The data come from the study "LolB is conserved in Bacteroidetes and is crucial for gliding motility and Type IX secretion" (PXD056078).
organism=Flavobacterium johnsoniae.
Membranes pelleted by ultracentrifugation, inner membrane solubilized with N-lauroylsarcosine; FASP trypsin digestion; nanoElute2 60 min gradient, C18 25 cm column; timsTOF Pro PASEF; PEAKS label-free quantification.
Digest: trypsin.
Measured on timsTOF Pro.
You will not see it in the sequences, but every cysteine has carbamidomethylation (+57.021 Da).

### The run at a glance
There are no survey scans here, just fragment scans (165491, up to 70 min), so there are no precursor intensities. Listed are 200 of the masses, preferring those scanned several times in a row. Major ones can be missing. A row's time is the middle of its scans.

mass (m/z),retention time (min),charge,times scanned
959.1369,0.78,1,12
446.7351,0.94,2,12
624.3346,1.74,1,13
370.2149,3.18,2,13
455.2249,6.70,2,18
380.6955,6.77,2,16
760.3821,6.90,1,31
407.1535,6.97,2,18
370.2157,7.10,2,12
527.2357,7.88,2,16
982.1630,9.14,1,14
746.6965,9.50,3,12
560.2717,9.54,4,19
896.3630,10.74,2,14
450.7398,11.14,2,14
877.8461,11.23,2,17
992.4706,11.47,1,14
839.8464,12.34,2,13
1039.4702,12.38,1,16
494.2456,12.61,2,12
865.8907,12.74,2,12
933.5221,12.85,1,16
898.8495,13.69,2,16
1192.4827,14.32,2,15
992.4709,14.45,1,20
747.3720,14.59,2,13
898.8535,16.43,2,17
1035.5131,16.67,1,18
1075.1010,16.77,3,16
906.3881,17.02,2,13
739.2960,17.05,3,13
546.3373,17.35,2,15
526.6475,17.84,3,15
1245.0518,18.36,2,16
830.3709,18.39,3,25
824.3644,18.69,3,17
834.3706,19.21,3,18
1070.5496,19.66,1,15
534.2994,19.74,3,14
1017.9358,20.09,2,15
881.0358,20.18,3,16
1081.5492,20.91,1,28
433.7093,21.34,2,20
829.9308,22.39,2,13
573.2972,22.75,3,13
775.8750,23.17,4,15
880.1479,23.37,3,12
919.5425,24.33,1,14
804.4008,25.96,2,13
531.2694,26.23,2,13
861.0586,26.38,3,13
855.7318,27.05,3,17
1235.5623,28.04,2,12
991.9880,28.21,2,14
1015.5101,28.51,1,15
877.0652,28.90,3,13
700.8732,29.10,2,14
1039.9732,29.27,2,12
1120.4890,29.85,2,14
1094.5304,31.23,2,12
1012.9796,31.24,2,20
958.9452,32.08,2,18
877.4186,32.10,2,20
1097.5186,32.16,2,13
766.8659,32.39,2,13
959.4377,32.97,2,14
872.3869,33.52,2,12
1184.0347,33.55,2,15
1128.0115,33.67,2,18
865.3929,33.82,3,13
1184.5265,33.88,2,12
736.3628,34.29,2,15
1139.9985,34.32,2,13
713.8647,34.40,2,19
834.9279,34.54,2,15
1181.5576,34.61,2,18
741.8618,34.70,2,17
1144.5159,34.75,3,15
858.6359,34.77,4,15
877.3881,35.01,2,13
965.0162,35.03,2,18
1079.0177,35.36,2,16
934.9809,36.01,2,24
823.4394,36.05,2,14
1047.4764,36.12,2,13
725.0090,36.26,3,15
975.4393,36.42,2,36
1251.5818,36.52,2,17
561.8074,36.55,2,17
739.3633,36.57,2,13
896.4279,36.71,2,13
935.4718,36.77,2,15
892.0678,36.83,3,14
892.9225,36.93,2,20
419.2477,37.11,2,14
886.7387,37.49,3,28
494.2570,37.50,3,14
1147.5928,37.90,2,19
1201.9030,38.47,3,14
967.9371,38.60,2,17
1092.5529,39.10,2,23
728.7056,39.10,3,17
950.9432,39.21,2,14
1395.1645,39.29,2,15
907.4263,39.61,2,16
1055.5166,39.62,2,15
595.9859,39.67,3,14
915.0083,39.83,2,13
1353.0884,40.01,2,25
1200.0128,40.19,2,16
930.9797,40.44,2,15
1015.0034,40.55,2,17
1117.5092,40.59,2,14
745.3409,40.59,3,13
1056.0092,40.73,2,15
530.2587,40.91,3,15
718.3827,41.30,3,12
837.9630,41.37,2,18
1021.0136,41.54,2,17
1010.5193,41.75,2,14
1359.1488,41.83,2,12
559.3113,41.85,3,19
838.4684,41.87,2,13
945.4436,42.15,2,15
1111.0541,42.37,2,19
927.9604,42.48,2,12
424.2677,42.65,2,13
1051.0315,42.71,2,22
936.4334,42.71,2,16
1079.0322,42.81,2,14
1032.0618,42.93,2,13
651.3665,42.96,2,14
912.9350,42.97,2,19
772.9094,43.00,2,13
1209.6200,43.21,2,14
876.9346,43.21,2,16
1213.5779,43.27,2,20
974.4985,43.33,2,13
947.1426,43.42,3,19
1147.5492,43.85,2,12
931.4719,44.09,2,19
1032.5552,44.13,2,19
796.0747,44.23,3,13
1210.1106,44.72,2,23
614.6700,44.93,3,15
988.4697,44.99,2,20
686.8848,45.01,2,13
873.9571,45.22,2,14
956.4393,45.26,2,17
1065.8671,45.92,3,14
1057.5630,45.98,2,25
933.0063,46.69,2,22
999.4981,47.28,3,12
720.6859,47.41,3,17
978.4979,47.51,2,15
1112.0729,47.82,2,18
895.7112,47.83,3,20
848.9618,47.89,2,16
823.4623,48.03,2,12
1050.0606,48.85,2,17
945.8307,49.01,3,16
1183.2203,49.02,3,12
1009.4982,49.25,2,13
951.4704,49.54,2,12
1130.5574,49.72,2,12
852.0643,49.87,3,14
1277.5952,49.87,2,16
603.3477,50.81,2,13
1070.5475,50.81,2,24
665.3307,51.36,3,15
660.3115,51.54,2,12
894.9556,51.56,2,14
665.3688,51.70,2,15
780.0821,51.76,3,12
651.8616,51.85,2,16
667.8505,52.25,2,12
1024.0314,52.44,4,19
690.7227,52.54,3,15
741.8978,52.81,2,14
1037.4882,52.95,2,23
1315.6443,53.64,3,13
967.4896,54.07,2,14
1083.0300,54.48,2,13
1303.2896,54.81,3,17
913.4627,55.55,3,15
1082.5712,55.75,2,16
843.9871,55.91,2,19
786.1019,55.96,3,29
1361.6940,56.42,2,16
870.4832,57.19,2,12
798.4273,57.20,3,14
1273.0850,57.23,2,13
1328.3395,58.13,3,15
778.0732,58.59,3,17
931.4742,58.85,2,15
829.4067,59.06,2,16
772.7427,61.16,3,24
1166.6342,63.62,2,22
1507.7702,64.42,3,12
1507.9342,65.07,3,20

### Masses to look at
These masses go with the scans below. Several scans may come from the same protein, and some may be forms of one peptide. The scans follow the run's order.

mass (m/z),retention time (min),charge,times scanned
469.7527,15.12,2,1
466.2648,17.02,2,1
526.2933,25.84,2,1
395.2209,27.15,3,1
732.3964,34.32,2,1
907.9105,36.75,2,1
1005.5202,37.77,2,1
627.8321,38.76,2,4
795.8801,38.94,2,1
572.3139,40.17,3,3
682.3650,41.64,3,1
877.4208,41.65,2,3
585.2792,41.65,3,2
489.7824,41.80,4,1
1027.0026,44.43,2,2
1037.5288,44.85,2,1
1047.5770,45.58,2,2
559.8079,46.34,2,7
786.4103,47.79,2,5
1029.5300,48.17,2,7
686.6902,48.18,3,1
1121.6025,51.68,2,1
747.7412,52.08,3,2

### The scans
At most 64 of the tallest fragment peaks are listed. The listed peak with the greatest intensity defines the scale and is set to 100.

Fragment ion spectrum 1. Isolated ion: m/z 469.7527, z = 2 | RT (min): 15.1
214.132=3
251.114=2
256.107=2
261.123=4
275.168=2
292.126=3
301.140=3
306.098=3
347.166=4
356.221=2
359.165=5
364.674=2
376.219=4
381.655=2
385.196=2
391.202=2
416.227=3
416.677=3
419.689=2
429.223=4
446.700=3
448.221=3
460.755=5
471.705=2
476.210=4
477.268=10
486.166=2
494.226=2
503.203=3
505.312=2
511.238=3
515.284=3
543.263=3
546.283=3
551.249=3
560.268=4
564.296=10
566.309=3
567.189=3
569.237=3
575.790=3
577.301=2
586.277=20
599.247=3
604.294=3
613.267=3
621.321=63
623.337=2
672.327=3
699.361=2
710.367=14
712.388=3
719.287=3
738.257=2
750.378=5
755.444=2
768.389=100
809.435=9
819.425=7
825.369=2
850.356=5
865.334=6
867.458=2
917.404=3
Peak assignments: [(275.168, "y(2)"), (376.219, "y(3)"), (477.268, "y(4)"), (546.283, "y(5)-H2O"), (564.296, "y(5)"), (604.294, "y(6)-NH3"), (621.321, "y(6)"), (750.378, "y(7)-H2O"), (768.389, "y(7)"), (867.458, "y(8)")]
Peptide matches:
#1 AVFGSTTQK (99%)
From: Uroporphyrinogen-III synthase (SAMN05444388_11178, A0A1M7EYF5)

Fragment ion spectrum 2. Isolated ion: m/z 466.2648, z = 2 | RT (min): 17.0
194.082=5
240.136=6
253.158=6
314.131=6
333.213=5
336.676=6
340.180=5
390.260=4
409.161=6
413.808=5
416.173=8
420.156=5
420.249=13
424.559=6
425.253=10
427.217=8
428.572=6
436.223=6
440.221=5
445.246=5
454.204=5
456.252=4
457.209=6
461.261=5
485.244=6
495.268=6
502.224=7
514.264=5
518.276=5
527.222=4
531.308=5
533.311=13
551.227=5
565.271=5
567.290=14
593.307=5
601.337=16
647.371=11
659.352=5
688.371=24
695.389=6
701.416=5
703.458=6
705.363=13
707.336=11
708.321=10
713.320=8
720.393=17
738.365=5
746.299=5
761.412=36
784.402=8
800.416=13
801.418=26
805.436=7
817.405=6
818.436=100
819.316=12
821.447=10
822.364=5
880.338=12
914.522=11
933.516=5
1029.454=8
Peak assignments: [(333.213, "y(3)"), (420.249, "y(4)"), (647.371, "y(6)"), (761.412, "y(7)"), (818.436, "y(8)")]
Peptide matches:
#1 IGNNLSVSK (99%)
From: TonB-linked outer membrane protein, SusC/RagA family (SAMN05444388_11719, A0A1M5VEM4)

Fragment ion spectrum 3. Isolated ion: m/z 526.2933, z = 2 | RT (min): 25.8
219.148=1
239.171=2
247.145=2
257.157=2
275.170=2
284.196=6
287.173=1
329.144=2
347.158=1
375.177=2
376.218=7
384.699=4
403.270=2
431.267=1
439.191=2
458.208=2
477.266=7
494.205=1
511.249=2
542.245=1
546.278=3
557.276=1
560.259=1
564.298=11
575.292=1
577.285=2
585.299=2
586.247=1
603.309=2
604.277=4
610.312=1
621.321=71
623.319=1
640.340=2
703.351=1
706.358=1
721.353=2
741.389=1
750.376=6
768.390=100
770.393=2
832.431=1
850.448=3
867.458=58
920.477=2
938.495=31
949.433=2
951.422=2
Against scan 1, the neutral mass is about 113.08 Da heavier. Recurring here: scan 1's y(2), y(3), y(4), y(5), y(6), y(7) and y(8).
Peak assignments: [(219.148, "internal VF-CO"), (247.145, "internal VF"), (275.170, "y(2)"), (284.196, "b(3)"), (347.158, "internal GSTT"), (376.218, "y(3)"), (384.699, "y(7)++"), (403.270, "a(4)"), (431.267, "b(4)"), (477.266, "y(4)"), (564.298, "y(5)"), (603.309, "y(6)-H2O"), (621.321, "y(6)"), (750.376, "y(7)-H2O"), (768.390, "y(7)"), (867.458, "y(8)"), (920.477, "y(9)-H2O"), (938.495, "y(9)")]
Peptide matches:
#1 IAVFGSTTQK (99%)
From: Uroporphyrinogen-III synthase (SAMN05444388_11178, A0A1M7EYF5)

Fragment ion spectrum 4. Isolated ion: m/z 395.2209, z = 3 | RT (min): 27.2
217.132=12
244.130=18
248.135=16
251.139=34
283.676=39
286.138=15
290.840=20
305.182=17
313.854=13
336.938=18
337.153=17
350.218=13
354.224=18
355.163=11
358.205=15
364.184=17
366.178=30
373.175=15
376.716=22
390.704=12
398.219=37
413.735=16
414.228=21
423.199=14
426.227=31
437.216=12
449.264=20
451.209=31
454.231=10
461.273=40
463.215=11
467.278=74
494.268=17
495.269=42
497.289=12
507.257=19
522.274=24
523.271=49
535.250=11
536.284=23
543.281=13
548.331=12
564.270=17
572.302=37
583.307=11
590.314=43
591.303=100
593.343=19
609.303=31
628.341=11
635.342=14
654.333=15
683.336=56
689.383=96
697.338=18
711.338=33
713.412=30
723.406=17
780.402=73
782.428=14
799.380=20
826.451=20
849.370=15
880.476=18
Peak assignments: [(217.132, "a(2)"), (244.130, "internal GVS"), (248.135, "b(4)++"), (286.138, "internal VEG"), (305.182, "y(3)"), (350.218, "internal IHV"), (366.178, "internal HVE"), (390.704, "b(7)++"), (398.219, "internal FIH"), (423.199, "internal HVEG"), (461.273, "y(5)"), (467.278, "a(4)"), (495.269, "b(4)"), (497.289, "internal FIHV"), (572.302, "y(6)-H2O"), (590.314, "y(6)"), (689.383, "y(7)"), (780.402, "b(7)"), (826.451, "y(8)")]
Peptide matches:
#1 PFIHVEGVSAK (99%)
From: Uroporphyrinogen-III synthase (SAMN05444388_11178, A0A1M7EYF5)

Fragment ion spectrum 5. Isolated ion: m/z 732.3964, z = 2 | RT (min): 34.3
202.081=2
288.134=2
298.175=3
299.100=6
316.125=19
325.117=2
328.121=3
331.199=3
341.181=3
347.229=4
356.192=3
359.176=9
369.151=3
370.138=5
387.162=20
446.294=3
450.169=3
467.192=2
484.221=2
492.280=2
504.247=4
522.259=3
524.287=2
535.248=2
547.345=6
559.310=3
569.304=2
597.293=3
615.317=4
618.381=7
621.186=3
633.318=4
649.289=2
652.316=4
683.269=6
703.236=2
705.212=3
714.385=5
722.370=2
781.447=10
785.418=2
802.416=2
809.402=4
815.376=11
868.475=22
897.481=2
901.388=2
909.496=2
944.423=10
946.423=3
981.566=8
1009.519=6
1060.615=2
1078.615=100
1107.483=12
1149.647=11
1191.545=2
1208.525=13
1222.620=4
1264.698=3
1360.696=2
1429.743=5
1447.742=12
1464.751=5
Peak assignments: [(331.199, "y(3)"), (356.192, "b(3)"), (524.287, "b(5)-H2O"), (559.310, "y(5)"), (722.370, "y(6)"), (809.402, "y(7)"), (1009.519, "y(9)"), (1222.620, "y(11)")]
Peptide matches:
#1 IQNVSLSYDLPSK (90%)
From: TonB-linked outer membrane protein, SusC/RagA family (SAMN05444388_11719, A0A1M5VEM4)
Probably co-isolated: SNNAPISYATVSIK [z=2] - b(2) 202.081, b(3) 316.125, y(3) 347.229, b(4) 387.162, y(4) 446.294, y(5) 547.345, y(6) 618.381, y(7) 781.447, y(8) 868.475, y(9) 981.566, y(10) 1078.615, y(11) 1149.647

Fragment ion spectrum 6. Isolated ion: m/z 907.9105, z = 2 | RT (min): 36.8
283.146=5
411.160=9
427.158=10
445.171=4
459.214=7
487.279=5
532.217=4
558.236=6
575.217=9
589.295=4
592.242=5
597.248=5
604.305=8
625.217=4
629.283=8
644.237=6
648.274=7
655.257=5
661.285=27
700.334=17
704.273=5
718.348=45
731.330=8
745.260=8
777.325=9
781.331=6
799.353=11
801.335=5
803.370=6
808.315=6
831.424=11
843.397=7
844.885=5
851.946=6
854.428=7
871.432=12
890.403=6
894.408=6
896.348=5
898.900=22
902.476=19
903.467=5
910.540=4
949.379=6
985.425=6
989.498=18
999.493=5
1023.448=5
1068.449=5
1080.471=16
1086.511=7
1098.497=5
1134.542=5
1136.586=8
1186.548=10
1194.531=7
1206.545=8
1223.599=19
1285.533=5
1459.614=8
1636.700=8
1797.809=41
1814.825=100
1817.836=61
Peak assignments: [(427.158, "b(4)-H2O"), (445.171, "b(4)"), (575.217, "b(5)-NH3"), (592.242, "b(5)"), (604.305, "y(6)"), (700.334, "y(8)-H2O"), (718.348, "y(8)"), (808.315, "b(7)-H2O"), (831.424, "y(9)"), (896.348, "b(8)-NH3"), (898.900, "precursor-H2O++"), (902.476, "y(10)"), (989.498, "y(11)"), (1080.471, "b(10)-NH3"), (1136.586, "y(12)"), (1223.599, "y(13)"), (1814.825, "precursor")]
Peptide matches:
#1 NNDTFSFSALGGGNGQTK (90%)
From: TonB-linked outer membrane protein, SusC/RagA family (SAMN05444388_11719, A0A1M5VEM4)

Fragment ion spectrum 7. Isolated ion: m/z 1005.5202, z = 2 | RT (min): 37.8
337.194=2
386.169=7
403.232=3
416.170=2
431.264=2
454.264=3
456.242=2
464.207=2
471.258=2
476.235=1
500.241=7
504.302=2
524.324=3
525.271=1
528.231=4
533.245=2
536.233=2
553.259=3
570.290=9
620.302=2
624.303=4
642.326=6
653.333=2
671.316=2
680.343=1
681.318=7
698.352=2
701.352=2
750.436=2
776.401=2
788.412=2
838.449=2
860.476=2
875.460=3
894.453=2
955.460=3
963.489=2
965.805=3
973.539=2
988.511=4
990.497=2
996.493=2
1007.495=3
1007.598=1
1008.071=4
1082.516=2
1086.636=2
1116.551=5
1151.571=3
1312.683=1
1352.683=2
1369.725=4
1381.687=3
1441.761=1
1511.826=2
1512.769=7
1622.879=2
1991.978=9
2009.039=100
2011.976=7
Peak assignments: [(386.169, "b(4)"), (403.232, "y(3)"), (525.271, "internal PVQEA"), (553.259, "b(6)-NH3"), (570.290, "b(6)"), (624.303, "b(7)-NH3"), (680.343, "b(8)-H2O"), (681.318, "b(8)-NH3"), (698.352, "b(8)"), (788.412, "y(8)"), (894.453, "b(10)"), (988.511, "y(10)"), (996.493, "precursor-H2O++"), (1116.551, "y(11)"), (1151.571, "b(12)"), (1312.683, "y(13)"), (1352.683, "y(14)-NH3"), (1369.725, "y(14)")]
Peptide matches:
#1 NAAELAAGPVQEAGTGIGDIR (90%)
From: TonB-linked outer membrane protein, SusC/RagA family (SAMN05444388_11719, A0A1M5VEM4)

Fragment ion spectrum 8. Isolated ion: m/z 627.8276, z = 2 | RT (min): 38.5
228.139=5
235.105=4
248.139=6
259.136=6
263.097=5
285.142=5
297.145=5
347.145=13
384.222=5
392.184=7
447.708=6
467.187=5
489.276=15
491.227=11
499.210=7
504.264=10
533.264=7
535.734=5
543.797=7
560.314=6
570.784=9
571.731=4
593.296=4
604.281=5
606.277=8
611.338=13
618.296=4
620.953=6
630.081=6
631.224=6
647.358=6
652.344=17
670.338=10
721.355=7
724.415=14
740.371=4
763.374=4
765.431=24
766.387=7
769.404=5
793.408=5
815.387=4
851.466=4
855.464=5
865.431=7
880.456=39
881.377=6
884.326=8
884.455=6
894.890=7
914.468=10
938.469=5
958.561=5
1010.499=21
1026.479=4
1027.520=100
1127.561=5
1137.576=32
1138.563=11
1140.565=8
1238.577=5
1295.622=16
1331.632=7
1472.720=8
Peak assignments: [(259.136, "y(2)-NH3"), (392.184, "internal DLY"), (489.276, "y(4)"), (652.344, "y(5)"), (765.431, "y(6)"), (766.387, "b(6)"), (880.456, "y(7)"), (1010.499, "y(8)-NH3"), (1027.520, "y(8)"), (1137.576, "y(9)-H2O"), (1138.563, "y(9)-NH3")]
Peptide matches:
#1 VQFDLYNVTR (99%)
From: TonB-linked outer membrane protein, SusC/RagA family (SAMN05444388_11719, A0A1M5VEM4)

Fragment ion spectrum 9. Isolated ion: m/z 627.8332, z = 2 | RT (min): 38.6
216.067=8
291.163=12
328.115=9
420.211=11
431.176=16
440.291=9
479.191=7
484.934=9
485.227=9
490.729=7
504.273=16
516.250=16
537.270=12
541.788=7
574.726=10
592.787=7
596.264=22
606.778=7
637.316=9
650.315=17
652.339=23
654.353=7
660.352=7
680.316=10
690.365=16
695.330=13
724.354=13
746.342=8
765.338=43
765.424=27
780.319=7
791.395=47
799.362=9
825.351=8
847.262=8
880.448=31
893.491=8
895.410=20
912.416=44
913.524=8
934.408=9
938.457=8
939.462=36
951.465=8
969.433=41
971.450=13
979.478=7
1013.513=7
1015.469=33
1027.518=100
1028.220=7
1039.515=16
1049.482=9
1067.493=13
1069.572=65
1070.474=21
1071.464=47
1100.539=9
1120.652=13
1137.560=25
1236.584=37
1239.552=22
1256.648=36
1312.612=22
Same precursor as scan 8 and at about the same time. Recurring here: scan 8's y(5), y(6), y(7) and y(8).
Peak assignments: [(652.339, "y(5)"), (765.424, "y(6)"), (880.448, "y(7)"), (979.478, "b(8)"), (1027.518, "y(8)"), (1137.560, "y(9)-H2O")]
Peptide matches:
#1 VQFDLYNVTR (98%)
From: TonB-linked outer membrane protein, SusC/RagA family (SAMN05444388_11719, A0A1M5VEM4)

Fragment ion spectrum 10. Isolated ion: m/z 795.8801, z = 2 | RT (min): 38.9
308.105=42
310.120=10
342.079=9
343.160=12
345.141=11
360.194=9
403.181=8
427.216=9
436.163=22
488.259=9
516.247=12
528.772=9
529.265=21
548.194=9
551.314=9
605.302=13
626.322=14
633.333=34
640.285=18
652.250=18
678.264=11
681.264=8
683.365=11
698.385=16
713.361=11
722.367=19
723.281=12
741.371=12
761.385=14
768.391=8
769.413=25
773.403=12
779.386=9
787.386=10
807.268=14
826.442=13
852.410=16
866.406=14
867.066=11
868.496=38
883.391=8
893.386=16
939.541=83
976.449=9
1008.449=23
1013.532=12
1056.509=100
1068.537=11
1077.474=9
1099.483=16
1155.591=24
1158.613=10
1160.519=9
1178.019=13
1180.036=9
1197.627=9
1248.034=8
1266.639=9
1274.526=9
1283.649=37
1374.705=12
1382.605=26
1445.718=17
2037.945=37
Peak assignments: [(308.105, "b(2)"), (345.141, "internal QSE"), (436.163, "b(3)"), (551.314, "y(4)"), (633.333, "y(11)-H2O++"), (652.250, "b(5)"), (698.385, "y(5)"), (723.281, "b(6)"), (769.413, "y(6)"), (787.386, "precursor-NH3++"), (868.496, "y(7)"), (893.386, "b(8)"), (939.541, "y(8)"), (1155.591, "y(10)"), (1266.639, "y(11)-NH3"), (1283.649, "y(11)")]
Peptide matches:
#1 FCQSEAVAFYLQK (99%)
From: Uroporphyrinogen-III synthase (SAMN05444388_11178, A0A1M7EYF5)

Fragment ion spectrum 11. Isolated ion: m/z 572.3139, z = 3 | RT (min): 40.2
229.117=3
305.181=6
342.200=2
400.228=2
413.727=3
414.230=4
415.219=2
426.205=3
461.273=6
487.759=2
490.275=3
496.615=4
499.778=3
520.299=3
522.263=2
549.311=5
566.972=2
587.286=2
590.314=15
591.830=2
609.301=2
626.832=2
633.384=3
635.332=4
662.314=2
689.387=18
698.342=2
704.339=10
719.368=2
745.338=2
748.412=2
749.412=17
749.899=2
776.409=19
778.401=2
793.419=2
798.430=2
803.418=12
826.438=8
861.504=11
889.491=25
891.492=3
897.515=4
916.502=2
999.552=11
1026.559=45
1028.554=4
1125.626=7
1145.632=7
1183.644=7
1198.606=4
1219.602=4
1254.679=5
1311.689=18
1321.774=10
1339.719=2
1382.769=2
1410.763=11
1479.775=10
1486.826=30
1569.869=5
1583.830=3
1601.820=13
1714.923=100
Relative to scan 4, this peptide measures about 531.28 Da heavier. Recurring here: that scan's y(3), y(5), y(6), y(7) and y(8). Shifted by that mass: scan 4's b(4) to 1026.559 (b(8) here), b(7) to 1311.689 (b(11) here).
Peak assignments: [(229.117, "b(2)"), (305.181, "y(3)"), (413.727, "y(8)++"), (461.273, "y(5)"), (590.314, "y(6)"), (689.387, "y(7)"), (748.412, "a(6)"), (776.409, "b(6)"), (826.438, "y(8)"), (861.504, "a(7)"), (889.491, "b(7)"), (1026.559, "b(8)"), (1125.626, "b(9)"), (1183.644, "y(11)"), (1254.679, "b(10)"), (1311.689, "b(11)"), (1382.769, "a(12)"), (1410.763, "b(12)"), (1479.775, "b(13)-H2O"), (1486.826, "y(13)"), (1583.830, "y(14)-H2O"), (1601.820, "y(14)"), (1714.923, "precursor")]
Peptide matches:
#1 IDFRPFIHVEGVSAK (99%)
From: Uroporphyrinogen-III synthase (SAMN05444388_11178, A0A1M7EYF5)

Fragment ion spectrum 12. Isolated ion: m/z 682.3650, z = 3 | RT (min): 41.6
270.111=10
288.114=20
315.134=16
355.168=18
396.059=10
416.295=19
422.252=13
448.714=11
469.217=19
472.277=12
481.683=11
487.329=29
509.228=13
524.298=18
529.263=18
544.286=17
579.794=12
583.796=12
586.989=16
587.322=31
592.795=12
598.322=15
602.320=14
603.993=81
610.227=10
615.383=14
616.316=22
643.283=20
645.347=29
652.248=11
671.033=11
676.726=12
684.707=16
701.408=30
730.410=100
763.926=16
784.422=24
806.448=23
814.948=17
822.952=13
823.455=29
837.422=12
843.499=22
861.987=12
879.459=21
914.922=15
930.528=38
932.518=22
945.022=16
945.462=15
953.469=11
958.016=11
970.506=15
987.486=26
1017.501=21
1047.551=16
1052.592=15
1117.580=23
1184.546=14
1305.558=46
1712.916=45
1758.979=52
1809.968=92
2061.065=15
Peak assignments: [(270.111, "b(3)-H2O"), (422.252, "y(8)++"), (487.329, "y(5)"), (529.263, "b(5)"), (592.795, "b(11)-H2O++"), (615.383, "y(6)"), (701.408, "y(13)++"), (730.410, "y(7)"), (822.952, "y(15)++"), (843.499, "y(8)"), (930.528, "y(9)")]
Peptide matches:
#1 ASEIQDKPFVSIDQALVGK (99%)
From: TonB-linked outer membrane protein, SusC/RagA family (SAMN05444388_11719, A0A1M5VEM4)

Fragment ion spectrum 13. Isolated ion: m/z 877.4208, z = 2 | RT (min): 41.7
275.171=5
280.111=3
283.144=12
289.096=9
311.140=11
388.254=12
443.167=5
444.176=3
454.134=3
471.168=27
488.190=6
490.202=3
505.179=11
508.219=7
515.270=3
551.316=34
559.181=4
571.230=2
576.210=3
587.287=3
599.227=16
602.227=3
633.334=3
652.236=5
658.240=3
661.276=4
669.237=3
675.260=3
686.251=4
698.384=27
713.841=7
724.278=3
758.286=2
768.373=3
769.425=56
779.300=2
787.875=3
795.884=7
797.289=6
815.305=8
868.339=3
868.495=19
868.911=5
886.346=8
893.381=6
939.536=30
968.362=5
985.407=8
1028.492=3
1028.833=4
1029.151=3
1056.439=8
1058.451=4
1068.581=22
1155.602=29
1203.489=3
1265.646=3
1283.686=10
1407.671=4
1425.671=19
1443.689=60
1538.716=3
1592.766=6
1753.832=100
Relative to scan 10, this peptide measures about 163.08 Da heavier. Shared peaks include that scan's y(4), y(5), y(6), y(7), y(8) and y(10). Moved by the same mass: scan 10's b(6) to 886.346 (b(7) here).
Peak assignments: [(275.171, "y(2)"), (283.144, "a(2)"), (289.096, "internal CQ"), (311.140, "b(2)"), (388.254, "y(3)"), (443.167, "a(3)"), (471.168, "b(3)"), (551.316, "y(4)"), (571.230, "a(4)"), (599.227, "b(4)"), (633.334, "y(11)-H2O++"), (669.237, "b(5)-NH3"), (686.251, "b(5)"), (698.384, "y(5)"), (713.841, "y(12)-NH3++"), (769.425, "y(6)"), (795.884, "y(13)++"), (797.289, "b(6)-H2O"), (815.305, "b(6)"), (868.339, "b(7)-H2O"), (868.495, "y(7)"), (868.911, "precursor-NH3++"), (886.346, "b(7)"), (939.536, "y(8)"), (985.407, "b(8)"), (1056.439, "b(9)"), (1068.581, "y(9)"), (1155.602, "y(10)"), (1265.646, "y(11)-H2O"), (1283.686, "y(11)"), (1425.671, "y(12)-H2O"), (1443.689, "y(12)"), (1753.832, "precursor")]
Peptide matches:
#1 YFCQSEAVAFYLQK (99%)
From: Uroporphyrinogen-III synthase (SAMN05444388_11178, A0A1M7EYF5)

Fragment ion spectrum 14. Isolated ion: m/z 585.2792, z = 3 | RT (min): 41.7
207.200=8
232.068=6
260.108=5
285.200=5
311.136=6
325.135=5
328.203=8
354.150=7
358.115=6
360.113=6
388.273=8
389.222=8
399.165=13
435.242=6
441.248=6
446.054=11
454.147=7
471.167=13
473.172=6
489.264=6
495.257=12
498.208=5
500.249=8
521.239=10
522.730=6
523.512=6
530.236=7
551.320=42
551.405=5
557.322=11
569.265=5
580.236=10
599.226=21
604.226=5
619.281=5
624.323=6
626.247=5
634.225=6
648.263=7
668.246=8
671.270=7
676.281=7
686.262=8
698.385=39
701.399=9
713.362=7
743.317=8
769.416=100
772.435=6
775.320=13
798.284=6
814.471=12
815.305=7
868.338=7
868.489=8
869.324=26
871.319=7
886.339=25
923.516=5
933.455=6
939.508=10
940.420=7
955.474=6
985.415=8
The same neutral mass as scan 13, in a different charge state and at about the same time. The peaks in common include scan 13's b(5), b(6), b(7), b(8), y(4), y(5), y(6) and y(7).
Peak assignments: [(311.136, "b(2)"), (471.167, "b(3)"), (495.257, "internal AFYL"), (551.320, "y(4)"), (599.226, "b(4)"), (668.246, "b(5)-H2O"), (686.262, "b(5)"), (698.385, "y(5)"), (769.416, "y(6)"), (798.284, "b(6)-NH3"), (815.305, "b(6)"), (868.338, "b(7)-H2O"), (868.489, "y(7)"), (869.324, "b(7)-NH3"), (886.339, "b(7)"), (985.415, "b(8)")]
Peptide matches:
#1 YFCQSEAVAFYLQK (99%)
From: Uroporphyrinogen-III synthase (SAMN05444388_11178, A0A1M7EYF5)

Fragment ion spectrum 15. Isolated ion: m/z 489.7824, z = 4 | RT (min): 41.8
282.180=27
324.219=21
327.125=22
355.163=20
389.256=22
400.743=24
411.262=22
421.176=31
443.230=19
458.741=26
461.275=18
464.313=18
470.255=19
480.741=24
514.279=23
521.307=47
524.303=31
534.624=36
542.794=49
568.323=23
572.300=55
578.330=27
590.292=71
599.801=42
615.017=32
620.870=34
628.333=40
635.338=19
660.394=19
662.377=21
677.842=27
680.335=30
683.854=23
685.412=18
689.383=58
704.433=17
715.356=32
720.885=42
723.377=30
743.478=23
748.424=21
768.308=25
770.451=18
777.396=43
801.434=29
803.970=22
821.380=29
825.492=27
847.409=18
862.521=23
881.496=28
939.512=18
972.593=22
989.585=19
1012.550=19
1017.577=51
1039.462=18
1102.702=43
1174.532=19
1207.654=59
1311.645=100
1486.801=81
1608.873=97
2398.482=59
Against scan 11, this peptide measures about 241.18 Da heavier. Recurring here: scan 11's y(5), y(7) and y(13). Shifted by that mass: that scan's b(6) to 1017.577 (b(8) here).
Peak assignments: [(461.275, "y(5)"), (534.624, "y(14)+++"), (572.300, "y(6)-H2O"), (615.017, "y(16)+++"), (689.383, "y(7)"), (748.424, "b(12)++"), (801.434, "y(14)++"), (939.512, "y(9)"), (1017.577, "b(8)"), (1486.801, "y(13)")]
Peptide matches:
#1 IKIDFRPFIHVEGVSAK (90%)
From: Uroporphyrinogen-III synthase (SAMN05444388_11178, A0A1M7EYF5)

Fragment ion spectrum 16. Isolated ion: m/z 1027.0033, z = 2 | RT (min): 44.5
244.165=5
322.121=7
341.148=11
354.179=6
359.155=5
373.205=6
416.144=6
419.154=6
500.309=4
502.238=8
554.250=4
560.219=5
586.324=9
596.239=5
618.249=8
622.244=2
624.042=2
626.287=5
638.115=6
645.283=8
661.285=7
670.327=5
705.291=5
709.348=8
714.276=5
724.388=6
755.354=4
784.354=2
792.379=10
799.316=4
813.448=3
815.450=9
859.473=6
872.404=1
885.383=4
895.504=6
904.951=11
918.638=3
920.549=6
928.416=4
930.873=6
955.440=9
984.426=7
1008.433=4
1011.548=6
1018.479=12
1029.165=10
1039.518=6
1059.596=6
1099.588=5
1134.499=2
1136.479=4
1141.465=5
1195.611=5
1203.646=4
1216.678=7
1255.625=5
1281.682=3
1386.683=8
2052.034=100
Peak assignments: [(244.165, "y(2)"), (354.179, "b(4)-H2O"), (373.205, "y(3)"), (586.324, "y(5)"), (813.448, "y(7)"), (895.504, "y(8)-NH3"), (1018.479, "precursor-NH3++"), (1059.596, "y(9)"), (1141.465, "b(11)"), (1203.646, "y(11)")]
Peptide matches:
#1 NGTVTDFDGSFVLNNVEPK (90%)
From: TonB-linked outer membrane protein, SusC/RagA family (SAMN05444388_11719, A0A1M5VEM4)

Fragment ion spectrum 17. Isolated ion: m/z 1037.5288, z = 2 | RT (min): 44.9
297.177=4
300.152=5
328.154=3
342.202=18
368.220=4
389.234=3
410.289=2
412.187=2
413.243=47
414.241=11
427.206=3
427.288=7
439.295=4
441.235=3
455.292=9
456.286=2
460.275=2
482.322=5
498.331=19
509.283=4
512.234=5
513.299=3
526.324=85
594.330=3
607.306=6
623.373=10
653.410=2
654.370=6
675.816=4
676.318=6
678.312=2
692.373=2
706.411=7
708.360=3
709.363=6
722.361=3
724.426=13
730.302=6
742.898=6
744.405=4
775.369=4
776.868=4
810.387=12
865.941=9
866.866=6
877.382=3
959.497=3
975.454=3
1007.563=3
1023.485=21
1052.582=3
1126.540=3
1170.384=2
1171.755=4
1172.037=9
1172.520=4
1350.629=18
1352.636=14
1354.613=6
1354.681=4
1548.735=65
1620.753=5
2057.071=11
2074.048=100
Peak assignments: [(342.202, "b(3)"), (389.234, "y(3)"), (413.243, "internal DILA"), (455.292, "b(4)"), (460.275, "y(4)"), (498.331, "a(5)"), (512.234, "internal PETPS"), (526.324, "b(5)"), (607.306, "y(5)"), (623.373, "b(6)"), (675.816, "y(12)++"), (676.318, "y(12)++ isotope"), (706.411, "b(7)-H2O"), (708.360, "y(6)"), (724.426, "b(7)"), (810.387, "y(15)++"), (1023.485, "y(9)"), (1350.629, "y(12)"), (1548.735, "y(14)"), (2074.048, "precursor")]
Peptide matches:
#1 IDILAPTPETPSMTM[Oxidation]ALEK (95%)
From: Uroporphyrinogen-III synthase (SAMN05444388_11178, A0A1M7EYF5)

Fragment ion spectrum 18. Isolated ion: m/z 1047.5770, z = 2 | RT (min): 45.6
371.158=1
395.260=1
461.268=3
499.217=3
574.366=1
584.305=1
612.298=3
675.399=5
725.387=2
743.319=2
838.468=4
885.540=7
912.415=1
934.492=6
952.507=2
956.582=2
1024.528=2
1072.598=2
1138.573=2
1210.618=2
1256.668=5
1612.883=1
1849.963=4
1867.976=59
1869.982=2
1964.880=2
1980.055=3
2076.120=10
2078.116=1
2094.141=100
Peak assignments: [(371.158, "internal PASD"), (395.260, "b(4)"), (461.268, "y(4)"), (499.217, "internal PASDQ"), (574.366, "y(5)"), (612.298, "internal PASDQL"), (675.399, "y(6)"), (725.387, "b(7)"), (838.468, "b(8)"), (885.540, "y(8)"), (934.492, "y(18)++"), (952.507, "b(9)"), (956.582, "y(9)"), (1138.573, "b(11)"), (1256.668, "y(12)"), (1612.883, "y(15)"), (1849.963, "y(18)-H2O"), (1867.976, "y(18)"), (2094.141, "precursor")]
Peptide matches:
#1 LLPASDQLNADAPITLNSLK (99%)
From: Uroporphyrinogen-III synthase (SAMN05444388_11178, A0A1M7EYF5)

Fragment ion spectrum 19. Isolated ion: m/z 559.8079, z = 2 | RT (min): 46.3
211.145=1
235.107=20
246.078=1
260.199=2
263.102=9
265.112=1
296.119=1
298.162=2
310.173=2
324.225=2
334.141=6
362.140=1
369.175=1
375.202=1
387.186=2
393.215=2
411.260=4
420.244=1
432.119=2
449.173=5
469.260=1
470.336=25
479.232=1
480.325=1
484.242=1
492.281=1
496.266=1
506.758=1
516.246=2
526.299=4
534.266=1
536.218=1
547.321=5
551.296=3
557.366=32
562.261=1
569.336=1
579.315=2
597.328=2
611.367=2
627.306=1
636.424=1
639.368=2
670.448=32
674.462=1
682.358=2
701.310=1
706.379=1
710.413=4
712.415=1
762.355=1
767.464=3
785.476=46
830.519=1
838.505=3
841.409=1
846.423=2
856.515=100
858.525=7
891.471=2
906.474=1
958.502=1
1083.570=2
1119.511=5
Peak assignments: [(211.145, "internal PL"), (235.107, "a(2)"), (260.199, "y(2)"), (263.102, "b(2)"), (334.141, "b(3)"), (387.186, "internal ADLS"), (411.260, "internal LSPL"), (420.244, "y(8)-NH3++"), (449.173, "b(4)"), (470.336, "y(4)"), (551.296, "precursor-NH3++"), (557.366, "y(5)"), (562.261, "b(5)"), (670.448, "y(6)"), (767.464, "y(7)-H2O"), (785.476, "y(7)"), (838.505, "y(8)-H2O"), (841.409, "b(8)-H2O"), (856.515, "y(8)")]
Peptide matches:
#1 DFADLSPLIK (99%)
From: Uroporphyrinogen-III synthase (SAMN05444388_11178, A0A1M7EYF5)

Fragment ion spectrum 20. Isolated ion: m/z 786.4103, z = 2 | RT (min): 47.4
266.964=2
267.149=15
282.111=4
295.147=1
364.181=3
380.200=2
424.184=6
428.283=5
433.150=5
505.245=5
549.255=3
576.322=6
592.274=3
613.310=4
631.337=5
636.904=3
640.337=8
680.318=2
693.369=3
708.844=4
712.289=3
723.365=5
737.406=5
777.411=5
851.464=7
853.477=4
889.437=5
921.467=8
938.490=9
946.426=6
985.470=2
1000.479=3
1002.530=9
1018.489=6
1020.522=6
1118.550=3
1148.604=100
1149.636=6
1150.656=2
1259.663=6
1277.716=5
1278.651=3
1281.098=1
Peak assignments: [(267.149, "a(2)"), (295.147, "b(2)"), (424.184, "b(3)"), (737.406, "y(6)"), (777.411, "precursor-H2O++"), (851.464, "y(7)"), (921.467, "y(8)-NH3"), (938.490, "y(8)"), (1018.489, "b(9)-NH3"), (1259.663, "y(11)-H2O")]
Peptide matches:
#1 FFEPLSNSINYLK (90%)
From: TonB-linked outer membrane protein, SusC/RagA family (SAMN05444388_11719, A0A1M5VEM4)

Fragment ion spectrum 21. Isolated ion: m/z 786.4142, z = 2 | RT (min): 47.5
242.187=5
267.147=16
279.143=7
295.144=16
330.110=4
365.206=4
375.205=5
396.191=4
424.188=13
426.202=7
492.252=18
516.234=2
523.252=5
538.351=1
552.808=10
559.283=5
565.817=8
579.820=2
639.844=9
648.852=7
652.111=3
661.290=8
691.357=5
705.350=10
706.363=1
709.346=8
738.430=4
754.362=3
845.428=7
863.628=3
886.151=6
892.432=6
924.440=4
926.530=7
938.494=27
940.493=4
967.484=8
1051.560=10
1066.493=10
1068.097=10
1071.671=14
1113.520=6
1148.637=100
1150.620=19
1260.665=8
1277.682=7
The same precursor as scan 20 and at about the same time. The peaks in common include scan 20's b(2), b(3) and y(8).
Peak assignments: [(242.187, "y(2)-H2O"), (267.147, "a(2)"), (295.144, "b(2)"), (396.191, "a(3)"), (424.188, "b(3)"), (565.817, "y(10)-H2O++"), (938.494, "y(8)"), (1148.637, "y(10)"), (1260.665, "y(11)-NH3"), (1277.682, "y(11)")]
Peptide matches:
#1 FFEPLSNSINYLK (90%)
From: TonB-linked outer membrane protein, SusC/RagA family (SAMN05444388_11719, A0A1M5VEM4)

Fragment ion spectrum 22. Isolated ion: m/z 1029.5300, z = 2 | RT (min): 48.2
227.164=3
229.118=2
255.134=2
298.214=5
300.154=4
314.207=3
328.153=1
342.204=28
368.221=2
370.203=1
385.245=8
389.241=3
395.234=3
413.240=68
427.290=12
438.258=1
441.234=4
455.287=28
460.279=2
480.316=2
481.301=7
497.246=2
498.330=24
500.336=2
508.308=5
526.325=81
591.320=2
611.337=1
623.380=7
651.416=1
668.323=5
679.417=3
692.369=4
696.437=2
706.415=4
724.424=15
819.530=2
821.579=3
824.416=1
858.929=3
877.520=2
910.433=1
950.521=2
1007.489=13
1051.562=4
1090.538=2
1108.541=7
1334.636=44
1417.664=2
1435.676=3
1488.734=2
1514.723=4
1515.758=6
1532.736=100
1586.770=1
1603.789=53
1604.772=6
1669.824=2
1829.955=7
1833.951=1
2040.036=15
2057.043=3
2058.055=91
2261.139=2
Against scan 17, the neutral mass is about 16.00 Da lighter. Recurring here: scan 17's b(3), b(4), b(5), b(6), b(7), y(3) and y(4). Moved by the same mass: scan 17's y(5) to 591.320, y(6) to 692.369, y(9) to 1007.489, y(12) to 1334.636, y(14) to 1532.736.
Peak assignments: [(229.118, "b(2)"), (298.214, "internal ILA"), (314.207, "a(3)"), (328.153, "internal TPE"), (342.204, "b(3)"), (389.241, "y(3)"), (413.240, "internal DILA"), (427.290, "a(4)"), (455.287, "b(4)"), (460.279, "y(4)"), (498.330, "a(5)"), (508.308, "b(5)-H2O"), (526.325, "b(5)"), (591.320, "y(5)"), (623.380, "b(6)"), (692.369, "y(6)"), (706.415, "b(7)-H2O"), (724.424, "b(7)"), (858.929, "y(16)++"), (910.433, "y(8)"), (950.521, "b(9)"), (1007.489, "y(9)"), (1051.562, "b(10)"), (1090.538, "y(10)-H2O"), (1108.541, "y(10)"), (1334.636, "y(12)"), (1417.664, "y(13)-H2O"), (1435.676, "y(13)"), (1514.723, "y(14)-H2O"), (1532.736, "y(14)"), (1586.770, "y(15)-NH3"), (1603.789, "y(15)"), (1669.824, "b(16)"), (1829.955, "y(17)"), (2058.055, "precursor")]
Peptide matches:
#1 IDILAPTPETPSMTMALEK (99%)
From: Uroporphyrinogen-III synthase (SAMN05444388_11178, A0A1M7EYF5)

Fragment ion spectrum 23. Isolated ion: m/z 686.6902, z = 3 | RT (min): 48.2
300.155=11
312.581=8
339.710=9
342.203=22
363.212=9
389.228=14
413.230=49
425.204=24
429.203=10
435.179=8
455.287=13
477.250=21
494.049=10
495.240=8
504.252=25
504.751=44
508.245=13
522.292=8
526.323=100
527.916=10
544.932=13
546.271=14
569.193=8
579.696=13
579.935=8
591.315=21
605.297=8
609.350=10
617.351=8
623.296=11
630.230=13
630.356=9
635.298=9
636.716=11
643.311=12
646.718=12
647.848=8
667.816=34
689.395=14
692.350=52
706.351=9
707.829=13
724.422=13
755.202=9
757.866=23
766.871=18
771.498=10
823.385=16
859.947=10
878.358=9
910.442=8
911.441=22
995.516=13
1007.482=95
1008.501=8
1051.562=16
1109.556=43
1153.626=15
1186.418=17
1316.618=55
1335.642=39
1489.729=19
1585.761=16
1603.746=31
The same neutral mass as scan 22, in a different charge state and at about the same time. The peaks in common include scan 22's b(3), b(4), b(5), b(7), b(10), y(5), y(8) and y(9).
Peak assignments: [(342.203, "b(3)"), (425.204, "internal PTPE"), (455.287, "b(4)"), (495.240, "y(9)-H2O++"), (504.252, "y(9)++"), (526.323, "b(5)"), (591.315, "y(5)"), (667.816, "y(12)++"), (724.422, "b(7)"), (757.866, "y(14)-H2O++"), (766.871, "y(14)++"), (910.442, "y(8)"), (1007.482, "y(9)"), (1051.562, "b(10)"), (1316.618, "y(12)-H2O"), (1585.761, "y(15)-H2O"), (1603.746, "y(15)")]
Peptide matches:
#1 IDILAPTPETPSMTMALEK (90%)
From: Uroporphyrinogen-III synthase (SAMN05444388_11178, A0A1M7EYF5)

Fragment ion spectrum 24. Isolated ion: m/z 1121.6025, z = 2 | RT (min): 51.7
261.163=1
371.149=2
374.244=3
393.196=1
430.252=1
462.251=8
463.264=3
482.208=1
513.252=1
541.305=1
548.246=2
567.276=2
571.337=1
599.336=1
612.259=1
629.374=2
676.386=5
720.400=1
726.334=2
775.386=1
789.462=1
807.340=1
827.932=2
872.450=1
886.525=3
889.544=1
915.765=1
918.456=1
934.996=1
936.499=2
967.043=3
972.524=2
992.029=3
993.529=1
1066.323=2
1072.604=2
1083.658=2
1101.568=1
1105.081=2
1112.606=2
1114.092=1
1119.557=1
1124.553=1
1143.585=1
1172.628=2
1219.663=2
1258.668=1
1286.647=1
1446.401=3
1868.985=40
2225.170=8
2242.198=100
Peak assignments: [(261.163, "b(2)"), (374.244, "b(3)"), (462.251, "y(4)"), (629.374, "b(6)"), (676.386, "y(6)"), (789.462, "y(7)"), (872.450, "b(8)"), (886.525, "y(8)"), (934.996, "y(18)++"), (1072.604, "y(10)"), (1112.606, "precursor-H2O++"), (1868.985, "y(18)"), (2242.198, "precursor")]
Peptide matches:
#1 FLLPASDQLNADAPITLN[Deamidated]SLK (80%)
From: Uroporphyrinogen-III synthase (SAMN05444388_11178, A0A1M7EYF5), if the peptide is right

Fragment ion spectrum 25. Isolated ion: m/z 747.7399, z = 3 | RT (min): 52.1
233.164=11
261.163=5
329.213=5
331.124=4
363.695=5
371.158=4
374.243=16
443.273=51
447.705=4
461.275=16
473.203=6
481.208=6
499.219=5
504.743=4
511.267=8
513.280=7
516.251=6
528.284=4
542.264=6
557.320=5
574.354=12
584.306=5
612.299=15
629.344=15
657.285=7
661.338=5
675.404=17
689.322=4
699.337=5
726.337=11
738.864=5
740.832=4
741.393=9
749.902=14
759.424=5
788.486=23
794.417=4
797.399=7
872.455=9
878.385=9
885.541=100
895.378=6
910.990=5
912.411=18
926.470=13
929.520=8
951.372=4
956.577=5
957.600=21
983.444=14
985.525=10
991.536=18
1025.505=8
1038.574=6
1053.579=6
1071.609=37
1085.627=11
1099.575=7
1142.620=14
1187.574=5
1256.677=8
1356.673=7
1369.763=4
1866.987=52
Relative to scan 18, this peptide measures about 147.06 Da heavier. Recurring here: that scan's y(4), y(5), y(6), y(8), y(9) and y(12). Moved by the same mass: scan 18's b(7) to 872.455 (b(8) here), b(8) to 985.525 (b(9) here), b(9) to 1099.575 (b(10) here).
Peak assignments: [(233.164, "a(2)"), (261.163, "b(2)"), (329.213, "y(3)-H2O"), (331.124, "internal SDQ"), (371.158, "internal PASD"), (374.243, "b(3)"), (443.273, "y(8)++"), (461.275, "y(4)"), (557.320, "y(5)-NH3"), (574.354, "y(5)"), (612.299, "internal PASDQL"), (675.404, "y(6)"), (788.486, "y(7)"), (872.455, "b(8)"), (885.541, "y(8)"), (956.577, "y(9)"), (985.525, "b(9)"), (1038.574, "y(20)-H2O++"), (1053.579, "y(10)-H2O"), (1071.609, "y(10)"), (1099.575, "b(10)"), (1142.620, "y(11)"), (1256.677, "y(12)"), (1356.673, "b(13)"), (1369.763, "y(13)")]
Peptide matches:
#1 FLLPASDQLNADAPITLNSLK (99%)
From: Uroporphyrinogen-III synthase (SAMN05444388_11178, A0A1M7EYF5)

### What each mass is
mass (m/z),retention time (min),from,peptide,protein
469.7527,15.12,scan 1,AVFGSTTQK,Uroporphyrinogen-III synthase (A0A1M7EYF5)
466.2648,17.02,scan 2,IGNNLSVSK,"TonB-linked outer membrane protein, SusC/RagA family (A0A1M5VEM4)"
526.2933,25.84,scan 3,IAVFGSTTQK,Uroporphyrinogen-III synthase (A0A1M7EYF5)
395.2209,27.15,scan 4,PFIHVEGVSAK,Uroporphyrinogen-III synthase (A0A1M7EYF5)
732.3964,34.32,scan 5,IQNVSLSYDLPSK,"TonB-linked outer membrane protein, SusC/RagA family (A0A1M5VEM4)"
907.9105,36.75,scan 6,NNDTFSFSALGGGNGQTK,"TonB-linked outer membrane protein, SusC/RagA family (A0A1M5VEM4)"
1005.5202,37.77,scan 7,NAAELAAGPVQEAGTGIGDIR,"TonB-linked outer membrane protein, SusC/RagA family (A0A1M5VEM4)"
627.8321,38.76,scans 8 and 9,VQFDLYNVTR,"TonB-linked outer membrane protein, SusC/RagA family (A0A1M5VEM4)"
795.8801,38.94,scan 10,FCQSEAVAFYLQK,Uroporphyrinogen-III synthase (A0A1M7EYF5)
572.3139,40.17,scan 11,IDFRPFIHVEGVSAK,Uroporphyrinogen-III synthase (A0A1M7EYF5)
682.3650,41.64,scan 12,ASEIQDKPFVSIDQALVGK,"TonB-linked outer membrane protein, SusC/RagA family (A0A1M5VEM4)"
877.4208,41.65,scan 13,YFCQSEAVAFYLQK,Uroporphyrinogen-III synthase (A0A1M7EYF5)
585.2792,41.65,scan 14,YFCQSEAVAFYLQK,Uroporphyrinogen-III synthase (A0A1M7EYF5)
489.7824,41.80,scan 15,IKIDFRPFIHVEGVSAK,Uroporphyrinogen-III synthase (A0A1M7EYF5)
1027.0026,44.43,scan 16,NGTVTDFDGSFVLNNVEPK,"TonB-linked outer membrane protein, SusC/RagA family (A0A1M5VEM4)"
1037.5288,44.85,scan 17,IDILAPTPETPSMTM[Oxidation]ALEK,Uroporphyrinogen-III synthase (A0A1M7EYF5)
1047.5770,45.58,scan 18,LLPASDQLNADAPITLNSLK,Uroporphyrinogen-III synthase (A0A1M7EYF5)
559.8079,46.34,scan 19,DFADLSPLIK,Uroporphyrinogen-III synthase (A0A1M7EYF5)
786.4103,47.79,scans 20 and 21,FFEPLSNSINYLK,"TonB-linked outer membrane protein, SusC/RagA family (A0A1M5VEM4)"
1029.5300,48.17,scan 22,IDILAPTPETPSMTMALEK,Uroporphyrinogen-III synthase (A0A1M7EYF5)
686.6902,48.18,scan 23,IDILAPTPETPSMTMALEK,Uroporphyrinogen-III synthase (A0A1M7EYF5)
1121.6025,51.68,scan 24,FLLPASDQLNADAPITLN[Deamidated]SLK (uncertain),"Uroporphyrinogen-III synthase (A0A1M7EYF5), if the peptide is right"
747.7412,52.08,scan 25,FLLPASDQLNADAPITLNSLK,Uroporphyrinogen-III synthase (A0A1M7EYF5)

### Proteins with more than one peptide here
- Scans 1, 3, 4, 10, 11, 13, 14, 15, 17, 18, 19, 22, 23 and 25: 11 peptides of Uroporphyrinogen-III synthase (SAMN05444388_11178, A0A1M7EYF5). These scans cover residues 29-45, 88-101, 116-125, 132-152, 204-213 and 222-240 of its 249 residues. Scan 24 may belong here too.
- Scans 2, 5, 6, 7, 8, 9, 12, 16, 20 and 21: 8 peptides of TonB-linked outer membrane protein, SusC/RagA family (SAMN05444388_11719, A0A1M5VEM4). These scans cover residues 49-67, 126-144, 190-207, 374-382, 628-640, 790-799, 820-840 and 959-971 of its 1034 residues.